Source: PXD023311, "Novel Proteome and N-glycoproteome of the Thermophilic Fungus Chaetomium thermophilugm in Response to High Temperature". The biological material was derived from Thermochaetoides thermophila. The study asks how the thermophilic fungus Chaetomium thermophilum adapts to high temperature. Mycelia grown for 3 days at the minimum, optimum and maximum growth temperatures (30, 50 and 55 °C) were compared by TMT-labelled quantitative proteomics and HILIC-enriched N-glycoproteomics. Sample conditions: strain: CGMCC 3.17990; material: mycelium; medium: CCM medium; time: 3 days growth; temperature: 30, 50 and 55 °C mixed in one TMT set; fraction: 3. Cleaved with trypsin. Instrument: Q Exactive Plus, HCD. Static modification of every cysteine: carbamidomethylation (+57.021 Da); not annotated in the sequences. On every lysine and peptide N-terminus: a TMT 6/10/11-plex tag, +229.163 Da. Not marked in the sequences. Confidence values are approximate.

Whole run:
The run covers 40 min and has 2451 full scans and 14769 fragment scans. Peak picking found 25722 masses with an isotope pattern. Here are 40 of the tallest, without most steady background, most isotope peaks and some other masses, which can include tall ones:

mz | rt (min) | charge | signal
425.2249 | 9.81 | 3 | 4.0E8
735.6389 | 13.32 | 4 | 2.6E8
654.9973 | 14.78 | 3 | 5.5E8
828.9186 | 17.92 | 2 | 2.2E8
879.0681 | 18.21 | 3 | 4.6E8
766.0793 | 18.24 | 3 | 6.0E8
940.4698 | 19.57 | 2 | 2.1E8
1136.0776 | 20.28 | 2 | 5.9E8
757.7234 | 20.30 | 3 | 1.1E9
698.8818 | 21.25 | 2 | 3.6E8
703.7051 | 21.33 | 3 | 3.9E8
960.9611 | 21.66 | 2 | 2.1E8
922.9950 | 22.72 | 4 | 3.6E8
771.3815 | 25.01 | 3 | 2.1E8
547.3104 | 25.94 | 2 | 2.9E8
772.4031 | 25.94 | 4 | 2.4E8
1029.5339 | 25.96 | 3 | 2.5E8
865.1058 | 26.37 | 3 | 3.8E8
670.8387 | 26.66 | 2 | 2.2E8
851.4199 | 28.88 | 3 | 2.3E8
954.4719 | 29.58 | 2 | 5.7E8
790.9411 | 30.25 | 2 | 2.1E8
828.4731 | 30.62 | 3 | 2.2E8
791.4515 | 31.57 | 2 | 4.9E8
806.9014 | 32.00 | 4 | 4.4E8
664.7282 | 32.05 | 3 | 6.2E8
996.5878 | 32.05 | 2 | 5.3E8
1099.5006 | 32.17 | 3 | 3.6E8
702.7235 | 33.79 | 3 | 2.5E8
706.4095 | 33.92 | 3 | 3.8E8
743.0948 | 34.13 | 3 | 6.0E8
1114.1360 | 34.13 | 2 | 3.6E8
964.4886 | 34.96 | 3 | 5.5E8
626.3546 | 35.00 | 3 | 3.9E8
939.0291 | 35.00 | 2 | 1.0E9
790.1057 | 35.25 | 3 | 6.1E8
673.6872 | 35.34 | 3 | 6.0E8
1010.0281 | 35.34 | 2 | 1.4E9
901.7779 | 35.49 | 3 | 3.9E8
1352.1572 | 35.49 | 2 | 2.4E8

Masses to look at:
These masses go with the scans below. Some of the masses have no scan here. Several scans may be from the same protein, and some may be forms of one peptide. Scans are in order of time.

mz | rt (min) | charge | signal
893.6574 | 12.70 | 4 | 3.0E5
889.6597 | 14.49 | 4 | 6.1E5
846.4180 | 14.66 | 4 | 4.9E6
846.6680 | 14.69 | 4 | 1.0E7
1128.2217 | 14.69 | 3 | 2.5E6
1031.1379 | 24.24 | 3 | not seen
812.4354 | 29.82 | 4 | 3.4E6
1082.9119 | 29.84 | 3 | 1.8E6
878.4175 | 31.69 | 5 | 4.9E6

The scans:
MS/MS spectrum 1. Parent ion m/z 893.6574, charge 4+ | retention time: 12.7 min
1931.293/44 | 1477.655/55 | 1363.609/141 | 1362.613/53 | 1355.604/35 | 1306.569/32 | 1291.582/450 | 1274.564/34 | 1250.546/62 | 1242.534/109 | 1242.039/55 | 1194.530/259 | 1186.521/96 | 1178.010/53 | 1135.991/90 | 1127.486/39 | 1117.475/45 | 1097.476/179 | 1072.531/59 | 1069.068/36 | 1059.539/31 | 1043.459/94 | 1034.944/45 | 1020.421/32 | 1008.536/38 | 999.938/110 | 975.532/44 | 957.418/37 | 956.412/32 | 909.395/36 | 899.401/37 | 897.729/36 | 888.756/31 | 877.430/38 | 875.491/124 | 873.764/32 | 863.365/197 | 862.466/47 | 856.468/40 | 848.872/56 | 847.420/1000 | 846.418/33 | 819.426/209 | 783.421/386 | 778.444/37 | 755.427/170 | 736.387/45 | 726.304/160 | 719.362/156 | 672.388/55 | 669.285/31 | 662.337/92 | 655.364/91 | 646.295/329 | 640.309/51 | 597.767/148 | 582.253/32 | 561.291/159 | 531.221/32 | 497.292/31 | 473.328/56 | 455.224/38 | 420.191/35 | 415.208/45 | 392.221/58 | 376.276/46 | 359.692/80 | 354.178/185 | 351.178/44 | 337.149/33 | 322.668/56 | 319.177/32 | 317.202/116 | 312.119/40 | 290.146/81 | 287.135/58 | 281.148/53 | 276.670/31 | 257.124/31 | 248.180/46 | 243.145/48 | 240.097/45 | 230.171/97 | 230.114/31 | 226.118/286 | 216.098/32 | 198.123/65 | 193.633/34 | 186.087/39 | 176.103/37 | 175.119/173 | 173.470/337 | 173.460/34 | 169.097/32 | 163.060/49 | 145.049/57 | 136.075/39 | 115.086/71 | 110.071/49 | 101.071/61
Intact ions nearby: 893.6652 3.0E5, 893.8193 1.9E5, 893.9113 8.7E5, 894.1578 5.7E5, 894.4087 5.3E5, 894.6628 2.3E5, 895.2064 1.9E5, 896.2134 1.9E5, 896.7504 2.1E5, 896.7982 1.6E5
Sequence: SPM(+15.99)TGQPQQTGQSSNTGYNAPPPHHGSYEDR
Reliability: 99%
Protein: RRM domain-containing protein (CTHT_0048550, G0SB16, Chaetomium thermophilum)
What each peak is: b6 at 847.420, y11 at 1291.582, b6-CH4SO at 783.421, y11^2 at 646.295, QP internal at 226.118, y10 at 1194.530, a6 at 819.426, y7 at 863.365, QPQ internal at 354.178, y9 at 1097.476, y1 at 175.119, y6 at 726.304, b3 at 561.291, b5 at 719.362, y10^2 at 597.767, b1 at 317.202, y18^2 at 999.938, y23-NH3^2 M+1 at 1242.534, intact tag at 230.171, y22^2 at 1186.521, y19^2 at 1043.459, b4 at 662.337, b5-CH4SO at 655.364, y21^2 at 1135.991, y2 at 290.146, QP-CO internal at 198.123, y23^2 at 1250.546, imm Q at 101.071, b8 at 1072.531, TGQ internal at 287.135, y15^2 at 848.872, y23-NH3^2 at 1242.039, y12 at 1362.613, y22-NH3^2 at 1178.010, PQQTGQ internal at 640.309, imm H at 110.071, y19-NH3^2 at 1034.944, imm Y at 136.075, GQ internal at 186.087, y21-NH3^2 at 1127.486, b8-CH4SO at 1008.536, PQQT internal at 455.224, y16^2 at 899.401, y11-NH3 at 1274.564, QS internal at 216.098, AP internal at 169.097, PM(+15.99)TGQ internal at 531.221, y4 at 582.253, QT internal at 230.114, QQ internal at 257.124, b3-CH4SO at 497.292, y5 at 669.285

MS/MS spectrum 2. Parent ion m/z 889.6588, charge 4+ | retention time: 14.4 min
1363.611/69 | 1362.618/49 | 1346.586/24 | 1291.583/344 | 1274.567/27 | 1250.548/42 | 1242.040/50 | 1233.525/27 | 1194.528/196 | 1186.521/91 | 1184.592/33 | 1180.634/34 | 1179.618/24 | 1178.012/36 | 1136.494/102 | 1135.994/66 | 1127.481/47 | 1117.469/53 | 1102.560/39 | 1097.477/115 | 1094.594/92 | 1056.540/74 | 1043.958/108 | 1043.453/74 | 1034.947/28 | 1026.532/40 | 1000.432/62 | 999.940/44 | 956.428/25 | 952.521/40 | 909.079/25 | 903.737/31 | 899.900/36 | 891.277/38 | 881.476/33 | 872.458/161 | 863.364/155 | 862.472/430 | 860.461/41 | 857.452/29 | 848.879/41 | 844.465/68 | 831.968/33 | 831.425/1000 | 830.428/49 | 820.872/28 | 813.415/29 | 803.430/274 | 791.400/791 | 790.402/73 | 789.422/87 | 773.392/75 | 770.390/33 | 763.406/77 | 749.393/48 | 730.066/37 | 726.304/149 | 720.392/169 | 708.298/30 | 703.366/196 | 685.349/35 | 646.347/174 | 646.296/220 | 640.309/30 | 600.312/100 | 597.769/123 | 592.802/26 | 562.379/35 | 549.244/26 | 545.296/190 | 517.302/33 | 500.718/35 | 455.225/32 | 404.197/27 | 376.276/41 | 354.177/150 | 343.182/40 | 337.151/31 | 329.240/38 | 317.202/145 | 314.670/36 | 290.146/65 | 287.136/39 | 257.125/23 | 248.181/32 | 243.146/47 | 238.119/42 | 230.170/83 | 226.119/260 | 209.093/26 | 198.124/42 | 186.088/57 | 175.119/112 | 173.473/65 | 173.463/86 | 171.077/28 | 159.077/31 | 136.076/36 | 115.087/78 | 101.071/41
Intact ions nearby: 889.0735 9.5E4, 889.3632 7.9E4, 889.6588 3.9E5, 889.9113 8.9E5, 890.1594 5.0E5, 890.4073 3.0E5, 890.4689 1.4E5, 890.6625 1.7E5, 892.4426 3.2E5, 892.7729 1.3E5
Against scan 1, this peptide measures about 15.99 Da lighter. Recurring here: scan 1's y11^2, y12, y15^2, y18^2, y19^2, y21^2, y22^2 and y23^2. Moved by the same mass: scan 1's b3 to 545.296, b4 to 646.347, b5 to 703.366, b6 to 831.425, b8 to 1056.540.
Sequence: SPMTGQPQQTGQSSNTGYNAPPPHHGSYEDR
Reliability: 99%
Protein: RRM domain-containing protein (CTHT_0048550, G0SB16, Chaetomium thermophilum)
What each peak is: b6 at 831.425, y11 at 1291.583, a6 at 803.430, QP internal at 226.119, y11^2 at 646.296, y10 at 1194.528, b5 at 703.366, b3 at 545.296, b4 at 646.347, y7 at 863.364, QPQ internal at 354.177, y6 at 726.304, b1 at 317.202, y10^2 at 597.769, y9 at 1097.477, y1 at 175.119, y19^2 M+1 at 1043.958, y21^2 M+1 at 1136.494, y22^2 at 1186.521, intact tag at 230.170, b8 at 1056.540, y19^2 at 1043.453, y12 M+1 at 1363.611, y21^2 at 1135.994, y2 at 290.146, y8 at 1000.432, GQ internal at 186.088, y23-NH3^2 at 1242.040, y12 at 1362.618, y21-NH3^2 at 1127.481, y18^2 at 999.940, y23^2 at 1250.548, QP-CO internal at 198.124, imm Q at 101.071, y15^2 at 848.879, TGQ internal at 287.136, y22-NH3^2 at 1178.012, imm Y at 136.076, y8^2 at 500.718, b5-H2O at 685.349, a3 at 517.302, b9 at 1184.592, PQQT internal at 455.225, TG internal at 159.077, y6-H2O at 708.298, PQQTGQ internal at 640.309, b6-H2O at 813.415, y19-NH3^2 at 1034.947, y11-NH3 at 1274.567, y9^2 at 549.244, y17^2 at 956.428, y25^3 at 909.079, QQ internal at 257.125

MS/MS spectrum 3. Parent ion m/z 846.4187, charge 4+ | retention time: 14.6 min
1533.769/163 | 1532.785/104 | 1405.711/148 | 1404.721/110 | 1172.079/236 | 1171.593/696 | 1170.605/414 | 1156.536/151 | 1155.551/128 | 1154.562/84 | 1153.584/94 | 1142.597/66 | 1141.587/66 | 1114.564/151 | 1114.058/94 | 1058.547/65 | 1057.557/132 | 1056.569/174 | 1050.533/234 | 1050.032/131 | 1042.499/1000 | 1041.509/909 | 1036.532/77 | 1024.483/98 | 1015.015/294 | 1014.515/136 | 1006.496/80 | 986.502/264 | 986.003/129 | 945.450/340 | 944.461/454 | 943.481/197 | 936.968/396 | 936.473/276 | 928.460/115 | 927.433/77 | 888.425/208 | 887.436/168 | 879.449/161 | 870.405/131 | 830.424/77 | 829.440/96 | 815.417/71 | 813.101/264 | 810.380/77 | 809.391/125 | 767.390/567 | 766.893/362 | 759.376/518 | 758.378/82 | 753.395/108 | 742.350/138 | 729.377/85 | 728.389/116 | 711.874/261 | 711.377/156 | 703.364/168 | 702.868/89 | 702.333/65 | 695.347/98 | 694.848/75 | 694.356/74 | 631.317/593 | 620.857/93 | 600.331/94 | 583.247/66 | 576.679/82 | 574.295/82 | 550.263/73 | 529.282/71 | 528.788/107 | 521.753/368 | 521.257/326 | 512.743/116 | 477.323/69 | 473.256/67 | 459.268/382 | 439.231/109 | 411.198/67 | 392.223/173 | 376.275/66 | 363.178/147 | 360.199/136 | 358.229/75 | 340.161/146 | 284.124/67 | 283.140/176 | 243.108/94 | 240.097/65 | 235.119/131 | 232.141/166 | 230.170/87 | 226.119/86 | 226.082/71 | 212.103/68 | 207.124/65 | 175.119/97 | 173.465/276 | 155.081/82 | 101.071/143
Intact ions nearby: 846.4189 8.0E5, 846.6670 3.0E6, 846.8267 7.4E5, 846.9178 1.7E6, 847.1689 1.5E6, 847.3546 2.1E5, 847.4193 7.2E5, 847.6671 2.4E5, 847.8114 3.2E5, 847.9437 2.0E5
Sequence: QNQQTNLNPHQPQNVGAQN(+0.98)PGQQGDVQGR
Reliability: 40%
Alternatives: QNQQTNLNPHQPQNVGAQNPGQQGDVQGR picked at isotope +1 35%; QNQQTNLNPHQPQNVGAQ(+0.98)NPGQQGDVQGR 10%; other 15%
The extra dalton could be deamidation or an isotope peak.
Protein: Protein-lysine N-methyltransferase EFM4 (EFM4, G0S6J0, Chaetomium thermophilum)
What each peak is for the leading candidate: y10 at 1041.509, y6 at 631.317, b11^2 M+1 at 767.390, y7 at 759.376, y9 at 944.461, b8 at 1170.605, b14^2 M+1 at 936.968, y4 at 459.268, b11^2 at 766.893, y10^2 at 521.257, b16^2 M+1 at 1015.015, b14^2 at 936.473, b15^2 M+1 at 986.502, b17^2 M+1 at 1050.533, b6 at 943.481, PGQ internal at 283.140, b7 at 1056.569, y8 at 887.436, y2 at 232.141, b13^2 at 879.449, b18^2 M+1 at 1114.564, y11 at 1156.536, PHQ internal at 363.178, PQN internal at 340.161, imm Q at 101.071, y7-NH3 at 742.350, y3 at 360.199, b16^2 at 1014.515, PH internal at 235.119, y8-NH3 at 870.405, b17^2 at 1050.032, b15^2 at 986.003, y10-NH3^2 at 512.743, b4 at 728.389, b10 at 1404.721, NLNP internal at 439.231, b11 at 1532.785, y10-NH3 at 1024.483, y1 at 175.119, b5 at 829.440, b3 at 600.331, b18^2 at 1114.058, b8-NH3 at 1153.584, NQ internal at 243.108, b10^2 at 702.868, intact tag at 230.170, QP internal at 226.119, y5 at 574.295, PG internal at 155.081, b11-NH3^2 at 758.378, y9-NH3 at 927.433, b1 at 358.229, b10-NH3^2 at 694.356, b12^2 at 815.417, NP internal at 212.103, PGQQ internal at 411.198, PGQQGD internal at 583.247, PHQPQN internal at 702.333, PH-CO internal at 207.124

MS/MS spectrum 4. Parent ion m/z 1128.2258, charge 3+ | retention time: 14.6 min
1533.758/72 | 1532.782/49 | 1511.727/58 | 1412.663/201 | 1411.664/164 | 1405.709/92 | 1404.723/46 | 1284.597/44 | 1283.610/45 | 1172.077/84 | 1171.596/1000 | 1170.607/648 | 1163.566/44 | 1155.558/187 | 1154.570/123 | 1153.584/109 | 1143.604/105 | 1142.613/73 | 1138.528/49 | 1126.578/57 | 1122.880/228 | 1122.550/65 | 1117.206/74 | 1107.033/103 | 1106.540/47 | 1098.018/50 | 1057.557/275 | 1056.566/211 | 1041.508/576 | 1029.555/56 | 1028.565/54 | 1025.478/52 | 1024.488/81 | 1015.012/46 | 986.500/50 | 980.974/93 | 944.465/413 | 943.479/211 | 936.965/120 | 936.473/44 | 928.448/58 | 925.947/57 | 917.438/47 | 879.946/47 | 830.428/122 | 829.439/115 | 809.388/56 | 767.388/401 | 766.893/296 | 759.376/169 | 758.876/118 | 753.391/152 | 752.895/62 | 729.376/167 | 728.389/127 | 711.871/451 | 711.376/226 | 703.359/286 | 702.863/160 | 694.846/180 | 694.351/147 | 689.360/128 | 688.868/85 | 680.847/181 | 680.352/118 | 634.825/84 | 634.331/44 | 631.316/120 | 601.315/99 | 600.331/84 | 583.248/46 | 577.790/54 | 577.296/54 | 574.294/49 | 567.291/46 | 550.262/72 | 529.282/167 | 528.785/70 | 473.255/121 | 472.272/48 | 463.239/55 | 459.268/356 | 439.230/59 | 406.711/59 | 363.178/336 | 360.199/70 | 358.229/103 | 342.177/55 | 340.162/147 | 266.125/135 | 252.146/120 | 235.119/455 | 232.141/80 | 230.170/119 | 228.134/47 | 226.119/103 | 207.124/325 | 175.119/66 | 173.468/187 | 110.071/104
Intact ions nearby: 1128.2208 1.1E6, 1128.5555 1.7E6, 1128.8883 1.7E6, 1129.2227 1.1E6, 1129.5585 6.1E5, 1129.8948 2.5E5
Sequence: QNQQTNLN(+0.98)PHQPQNVGAQNPGQQGDVQGR
Reliability: 65%
Alternatives: QNQQTNLNPHQPQ(+0.98)NVGAQNPGQQGDVQGR 5%; QN(+0.98)QQTNLNPHQPQNVGAQNPGQQGDVQGR 5%; QNQQTNLNPHQPQN(+0.98)VGAQNPGQQGDVQGR 5%; other 20%
Same sequence; the site is what is uncertain.
Protein: Protein-lysine N-methyltransferase EFM4 (EFM4, G0S6J0, Chaetomium thermophilum)
What each peak is for the leading candidate: b8 at 1171.596, y10 at 1041.508, PH internal at 235.119, y9 at 944.465, b11^2 at 767.388, y4 at 459.268, PHQ internal at 363.178, PH-CO internal at 207.124, b10^2 at 703.359, parent-NH3^3 M+1 at 1122.880, b4-NH3 at 711.376, b7 at 1056.566, b6 at 943.479, y14 M+1 at 1412.663, y11 at 1155.558, b10-NH3^2 at 694.846, y7 at 759.376, y14 at 1411.664, b10-H2O^2 at 694.351, PQN internal at 340.162, HQ internal at 266.125, b4 at 728.389, b8-NH3 at 1154.570, b14^2 at 936.965, y6 at 631.316, intact tag at 230.170, b11-NH3^2 at 758.876, b5 at 829.439, b8-H2O at 1153.584, a8 at 1143.604, imm H at 110.071, b1 at 358.229, y21^2 M+1 at 1107.033, QP internal at 226.119, y19-NH3^2 at 980.974, b10 at 1405.709, b3 at 600.331, y10-NH3 at 1024.488, y2 at 232.141, b11 at 1533.758, y3 at 360.199, y1 at 175.119, parent-NH3^3 at 1122.550, PQNV internal at 439.230, b14-NH3^2 at 928.448, QNV internal at 342.177, a7 at 1028.565, b15^2 at 986.500, y21-NH3^2 at 1098.018, y11-NH3 at 1138.528, y5 at 574.294, b2 at 472.272, b13^2 at 879.946, y21^2 at 1106.540, NL internal at 228.134, b16^2 at 1015.012, PGQQGD internal at 583.248, PQNVGA internal at 567.291, y12 at 1283.610

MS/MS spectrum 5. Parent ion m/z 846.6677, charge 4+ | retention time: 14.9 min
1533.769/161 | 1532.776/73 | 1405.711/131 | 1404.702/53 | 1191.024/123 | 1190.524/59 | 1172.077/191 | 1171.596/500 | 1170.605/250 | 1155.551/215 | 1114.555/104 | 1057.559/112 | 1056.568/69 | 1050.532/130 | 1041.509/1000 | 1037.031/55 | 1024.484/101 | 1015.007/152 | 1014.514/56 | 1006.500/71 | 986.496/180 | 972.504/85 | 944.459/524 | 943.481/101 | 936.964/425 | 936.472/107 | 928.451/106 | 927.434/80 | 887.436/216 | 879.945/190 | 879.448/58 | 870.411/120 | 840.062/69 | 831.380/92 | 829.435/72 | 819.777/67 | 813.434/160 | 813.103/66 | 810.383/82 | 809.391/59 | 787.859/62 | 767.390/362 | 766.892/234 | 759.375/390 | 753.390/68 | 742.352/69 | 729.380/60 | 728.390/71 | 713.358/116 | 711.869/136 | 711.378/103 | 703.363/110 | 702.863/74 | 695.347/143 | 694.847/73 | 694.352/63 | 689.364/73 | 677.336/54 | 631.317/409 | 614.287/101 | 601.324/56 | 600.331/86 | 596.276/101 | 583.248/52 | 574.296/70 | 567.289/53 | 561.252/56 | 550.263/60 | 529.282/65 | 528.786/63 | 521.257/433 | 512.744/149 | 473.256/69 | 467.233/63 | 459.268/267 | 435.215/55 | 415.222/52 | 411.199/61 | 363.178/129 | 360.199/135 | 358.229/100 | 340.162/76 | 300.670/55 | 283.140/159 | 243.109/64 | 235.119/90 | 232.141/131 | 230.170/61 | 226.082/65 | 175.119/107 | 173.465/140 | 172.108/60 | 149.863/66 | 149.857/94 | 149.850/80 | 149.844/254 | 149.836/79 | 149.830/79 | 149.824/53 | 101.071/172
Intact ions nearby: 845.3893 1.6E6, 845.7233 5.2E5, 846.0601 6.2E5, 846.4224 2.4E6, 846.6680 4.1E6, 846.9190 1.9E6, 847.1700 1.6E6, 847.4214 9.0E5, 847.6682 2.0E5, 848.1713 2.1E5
Sequence: QNQQTNLN(+0.98)PHQPQNVGAQ(+0.98)NPGQQGDVQGR
Reliability: 25%
Alternatives: QNQQTNLNPHQPQN(+0.98)VGAQ(+0.98)NPGQQGDVQGR 25%; QNQQTNLN(+0.98)PHQPQNVGAQN(+0.98)PGQQGDVQGR 15%; QNQQTNLNPHQPQN(+0.98)VGAQN(+0.98)PGQQGDVQGR 15%; other 20%
Same sequence; the site is what is uncertain.
Protein: Protein-lysine N-methyltransferase EFM4 (EFM4, G0S6J0, Chaetomium thermophilum), if the peptide is right
What each peak is for the leading candidate: y10 at 1041.509, y9 at 944.459, b8 at 1171.596, y10^2 at 521.257, b14^2 at 936.964, y6 at 631.317, y7 at 759.375, b11^2 at 767.390, y4 at 459.268, y8 at 887.436, y11 at 1155.551, b19^2 at 1172.077, b13^2 at 879.945, b15^2 at 986.496, imm Q at 101.071, b11 at 1533.769, PGQ internal at 283.140, b16^2 at 1015.007, y10-NH3^2 at 512.744, y3 at 360.199, b10 at 1405.711, y2 at 232.141, b17^2 at 1050.532, PHQ internal at 363.178, y8-NH3 at 870.411, b10^2 at 703.363, y1 at 175.119, b14-NH3^2 at 928.451, y6-NH3 at 614.287, y10-NH3 at 1024.484, b6 at 943.481, b1 at 358.229, PH internal at 235.119, b3 at 600.331, y9-NH3 at 927.434, PQN internal at 340.162, b10-NH3^2 at 694.847, b5 at 829.435, b4 at 728.390, b16-NH3^2 at 1006.500, y5 at 574.296, b7 at 1056.568, y7-NH3 at 742.352, NQ internal at 243.109, b10-H2O^2 at 694.352, PGQQ internal at 411.199, intact tag at 230.170, y8-H2O^2 at 435.215, PQNVGA internal at 567.289, PGQQGD internal at 583.248

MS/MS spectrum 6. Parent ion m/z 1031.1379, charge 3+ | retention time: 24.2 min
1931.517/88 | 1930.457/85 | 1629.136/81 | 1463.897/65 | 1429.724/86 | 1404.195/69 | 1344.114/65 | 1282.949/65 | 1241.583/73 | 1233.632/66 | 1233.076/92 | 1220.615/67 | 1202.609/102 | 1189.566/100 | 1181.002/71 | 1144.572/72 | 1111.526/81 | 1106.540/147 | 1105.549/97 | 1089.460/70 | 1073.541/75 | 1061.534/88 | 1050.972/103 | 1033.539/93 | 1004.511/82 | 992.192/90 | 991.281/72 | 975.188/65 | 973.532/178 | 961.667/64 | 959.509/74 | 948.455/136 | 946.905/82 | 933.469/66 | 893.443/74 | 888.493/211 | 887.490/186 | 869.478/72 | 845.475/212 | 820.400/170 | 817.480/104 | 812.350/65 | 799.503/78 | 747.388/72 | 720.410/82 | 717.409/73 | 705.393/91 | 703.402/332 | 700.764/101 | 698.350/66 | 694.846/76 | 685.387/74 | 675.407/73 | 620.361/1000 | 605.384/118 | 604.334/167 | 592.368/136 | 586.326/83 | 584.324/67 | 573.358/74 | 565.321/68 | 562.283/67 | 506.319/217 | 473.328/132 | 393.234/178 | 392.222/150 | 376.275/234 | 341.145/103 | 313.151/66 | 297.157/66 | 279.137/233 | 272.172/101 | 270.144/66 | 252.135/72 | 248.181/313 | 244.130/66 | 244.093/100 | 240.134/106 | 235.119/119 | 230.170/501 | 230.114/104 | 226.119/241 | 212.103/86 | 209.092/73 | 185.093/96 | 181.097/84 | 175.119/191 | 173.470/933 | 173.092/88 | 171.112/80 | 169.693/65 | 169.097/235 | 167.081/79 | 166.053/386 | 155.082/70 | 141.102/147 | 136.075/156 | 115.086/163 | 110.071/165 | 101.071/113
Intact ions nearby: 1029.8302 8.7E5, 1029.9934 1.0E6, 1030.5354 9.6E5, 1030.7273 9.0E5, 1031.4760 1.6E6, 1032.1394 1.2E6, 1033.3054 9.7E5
Sequence: YLNPQQNDNAM(+15.99)DTDPHAGLTQDQIM(+15.99)
Reliability: 90%
Protein: RRM domain-containing protein (CTHT_0048550, G0SB16, Chaetomium thermophilum)
What each peak is: b3 at 620.361, intact tag at 230.170, y1 at 166.053, y2 at 279.137, b2 at 506.319, b5 at 845.475, b6 at 973.532, b1 at 393.234, imm H at 110.071, imm Y at 136.075, a3 at 592.368, imm Q at 101.071, a5 at 817.480, b8 at 1202.609, y10-H2O at 1111.526, b4 at 717.409

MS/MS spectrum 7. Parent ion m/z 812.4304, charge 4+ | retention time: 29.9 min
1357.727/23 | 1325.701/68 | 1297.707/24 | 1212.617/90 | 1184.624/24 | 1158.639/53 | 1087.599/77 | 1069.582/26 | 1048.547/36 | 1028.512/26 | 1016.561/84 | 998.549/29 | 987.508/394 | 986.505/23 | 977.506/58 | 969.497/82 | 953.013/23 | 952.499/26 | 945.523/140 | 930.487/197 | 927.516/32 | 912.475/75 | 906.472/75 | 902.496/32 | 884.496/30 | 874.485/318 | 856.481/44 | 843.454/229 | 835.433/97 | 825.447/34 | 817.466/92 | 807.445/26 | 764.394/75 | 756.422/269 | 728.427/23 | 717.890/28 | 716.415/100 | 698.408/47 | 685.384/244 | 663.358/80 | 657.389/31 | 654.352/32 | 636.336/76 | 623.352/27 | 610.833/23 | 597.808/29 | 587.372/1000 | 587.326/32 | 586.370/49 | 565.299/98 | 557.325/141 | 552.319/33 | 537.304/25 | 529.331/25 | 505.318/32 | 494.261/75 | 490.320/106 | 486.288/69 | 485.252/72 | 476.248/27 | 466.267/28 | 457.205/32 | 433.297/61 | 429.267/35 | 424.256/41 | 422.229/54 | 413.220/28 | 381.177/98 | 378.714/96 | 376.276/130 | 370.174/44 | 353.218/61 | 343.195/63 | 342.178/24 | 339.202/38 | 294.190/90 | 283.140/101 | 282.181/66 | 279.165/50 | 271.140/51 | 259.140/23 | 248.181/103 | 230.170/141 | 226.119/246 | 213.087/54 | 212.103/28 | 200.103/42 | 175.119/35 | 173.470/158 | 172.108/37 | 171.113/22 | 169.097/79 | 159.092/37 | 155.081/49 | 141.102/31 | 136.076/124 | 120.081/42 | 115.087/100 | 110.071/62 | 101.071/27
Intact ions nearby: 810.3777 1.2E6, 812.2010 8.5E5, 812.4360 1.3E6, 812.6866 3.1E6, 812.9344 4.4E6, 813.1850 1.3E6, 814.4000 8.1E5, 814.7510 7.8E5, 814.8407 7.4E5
Sequence: GAAGAQASSGPQIPDPALAAQAAAAGTEPGGK
Reliability: 99%
Protein: RRM domain-containing protein (CTHT_0060260, G0SEZ7, Chaetomium thermophilum)
What each peak is: y4 at 587.372, b10 at 987.508, y7 at 874.485, b7 at 756.422, PQ internal at 226.119, b6 at 685.384, b8 at 843.454, b9 at 930.487, intact tag at 230.170, b5 at 557.325, y8 at 945.523, y1 at 376.276, y3 at 490.320, GPQ internal at 283.140, y5 at 716.415, PDPA internal at 381.177, PDPALA internal at 565.299, y6 at 817.466, b12 at 1212.617, y4^2 at 294.190, y9 at 1016.561, b10-H2O at 969.497, PA internal at 169.097, y10 at 1087.599, PDPAL internal at 494.261, b9-H2O at 912.475, b4 at 486.288, b13 at 1325.701, PAL internal at 282.181, PALA internal at 353.218, y2 at 433.297, PD internal at 213.087, y11 at 1158.639, AQA internal at 271.140, GP internal at 155.081, y5-H2O at 698.408, y7-H2O at 856.481, SGPQ internal at 370.174, AQ internal at 200.103, PALAA internal at 424.256, PQI internal at 339.202, AQ-CO internal at 172.108, b3 at 429.267, b8-H2O at 825.447, PALAAQ internal at 552.319, y8-H2O at 927.516, a9 at 902.496, PA-CO internal at 141.102, a6 at 657.389, y9-H2O at 998.549, PGG internal at 212.103, imm Q at 101.071, y10-H2O at 1069.582, a5 at 529.331, a12 at 1184.624, AAQA internal at 342.178, a13 at 1297.707, a7 at 728.427, y13 at 1357.727

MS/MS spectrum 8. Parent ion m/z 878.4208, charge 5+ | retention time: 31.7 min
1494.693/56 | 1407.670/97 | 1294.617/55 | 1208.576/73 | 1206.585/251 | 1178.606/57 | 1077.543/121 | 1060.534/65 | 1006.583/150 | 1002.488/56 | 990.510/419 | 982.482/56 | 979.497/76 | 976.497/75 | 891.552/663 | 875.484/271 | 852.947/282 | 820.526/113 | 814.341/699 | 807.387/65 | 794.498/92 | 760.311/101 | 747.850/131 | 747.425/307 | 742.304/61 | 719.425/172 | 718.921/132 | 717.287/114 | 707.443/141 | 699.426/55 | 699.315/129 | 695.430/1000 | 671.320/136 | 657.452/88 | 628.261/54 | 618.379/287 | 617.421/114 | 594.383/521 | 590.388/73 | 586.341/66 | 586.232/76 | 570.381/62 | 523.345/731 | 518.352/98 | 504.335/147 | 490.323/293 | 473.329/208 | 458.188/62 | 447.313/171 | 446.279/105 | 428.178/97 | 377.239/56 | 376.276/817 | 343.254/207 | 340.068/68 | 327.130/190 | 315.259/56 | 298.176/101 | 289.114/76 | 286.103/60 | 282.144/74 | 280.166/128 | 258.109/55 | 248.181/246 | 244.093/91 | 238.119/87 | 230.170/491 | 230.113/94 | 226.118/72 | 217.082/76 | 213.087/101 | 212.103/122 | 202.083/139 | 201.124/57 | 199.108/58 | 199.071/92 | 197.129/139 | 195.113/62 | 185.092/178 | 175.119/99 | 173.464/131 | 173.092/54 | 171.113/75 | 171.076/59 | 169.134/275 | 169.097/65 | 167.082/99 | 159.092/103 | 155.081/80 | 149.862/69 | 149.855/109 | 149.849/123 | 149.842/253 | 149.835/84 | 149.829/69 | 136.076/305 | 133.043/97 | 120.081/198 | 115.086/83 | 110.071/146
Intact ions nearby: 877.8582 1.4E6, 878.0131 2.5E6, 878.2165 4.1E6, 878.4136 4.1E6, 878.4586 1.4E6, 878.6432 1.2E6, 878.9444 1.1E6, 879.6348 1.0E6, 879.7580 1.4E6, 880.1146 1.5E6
Sequence: IFQEQDSESNSPSASDTSNPNDTPPSSCGIDPVTAFK picked at isotope +3
Reliability: 85%
Alternatives: IFQEQDSESNSPSASDTSN(+0.98)PNDTPPSSCGIDPVTAFK picked at isotope +2 5%; IFQEQDSESNSPSASDTSNPN(+0.98)DTPPSSCGIDPVTAFK picked at isotope +2 5%
The extra dalton could be deamidation or an isotope peak.
Protein: Mediator of RNA polymerase II transcription subunit 11 (MED11, G0SH09, Chaetomium thermophilum)
What each peak is for the leading candidate: y4 at 695.430, y1 at 376.276, y2 at 523.345, y6 at 891.552, y3 at 594.383, intact tag at 230.170, b6 at 990.510, b4 at 747.425, b2 at 490.323, b3 at 618.379, y14^2 at 852.947, PV-CO internal at 169.134, b5 at 875.484, b8 at 1206.585, b1 at 343.254, imm F at 120.081, PND internal at 327.130, SP internal at 185.092, y7 at 1006.583, SN internal at 202.083, PV internal at 197.129, PVT-H2O internal at 280.166, NP internal at 212.103, b7 at 1077.543, y6^2 at 446.279, PVT internal at 298.176, DP internal at 213.087, SP-H2O internal at 167.082, imm C(cam) at 133.043, PNDT internal at 428.178, b10 at 1407.670, QE-CO internal at 230.113, y5 at 794.498, SE-H2O internal at 199.071, QD internal at 244.093, TA-H2O internal at 155.081, PPSSCG internal at 586.232, SE internal at 217.082, SNS internal at 289.114, GI internal at 171.113, PPS internal at 282.144, a3 at 590.388, PP internal at 195.113, PSASD internal at 458.188, TP internal at 199.108, VT internal at 201.124, a1 at 315.259, b11 at 1494.693, QE internal at 258.109, TA internal at 173.092

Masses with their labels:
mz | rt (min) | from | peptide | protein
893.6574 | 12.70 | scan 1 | SPM(+15.99)TGQPQQTGQSSNTGYNAPPPHHGSYEDR | RRM domain-containing protein (G0SB16)
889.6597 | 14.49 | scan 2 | SPMTGQPQQTGQSSNTGYNAPPPHHGSYEDR | RRM domain-containing protein (G0SB16)
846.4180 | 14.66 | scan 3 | QNQQTNLNPHQPQNVGAQN(+0.98)PGQQGDVQGR (uncertain) | EFM4
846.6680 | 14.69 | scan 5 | QNQQTNLN(+0.98)PHQPQNVGAQ(+0.98)NPGQQGDVQGR (only a guess) | EFM4, if the peptide is right
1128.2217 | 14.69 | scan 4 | QNQQTNLN(+0.98)PHQPQNVGAQNPGQQGDVQGR (site uncertain) | EFM4
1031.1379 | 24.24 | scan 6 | YLNPQQNDNAM(+15.99)DTDPHAGLTQDQIM(+15.99) | RRM domain-containing protein (G0SB16)
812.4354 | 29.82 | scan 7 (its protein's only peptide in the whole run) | GAAGAQASSGPQIPDPALAAQAAAAGTEPGGK | RRM domain-containing protein (G0SEZ7) (rests on one peptide)
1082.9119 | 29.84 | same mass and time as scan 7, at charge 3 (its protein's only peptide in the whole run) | GAAGAQASSGPQIPDPALAAQAAAAGTEPGGK | RRM domain-containing protein (G0SEZ7) (rests on one peptide)
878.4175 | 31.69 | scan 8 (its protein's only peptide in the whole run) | IFQEQDSESNSPSASDTSNPNDTPPSSCGIDPVTAFK picked at isotope +3 | MED11 (rests on one peptide)

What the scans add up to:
- Scans 1, 2 and 6: 2 peptides of RRM domain-containing protein (CTHT_0048550, G0SB16, Chaetomium thermophilum). These scans cover residues 196-226 and 590-614 of its 614 residues.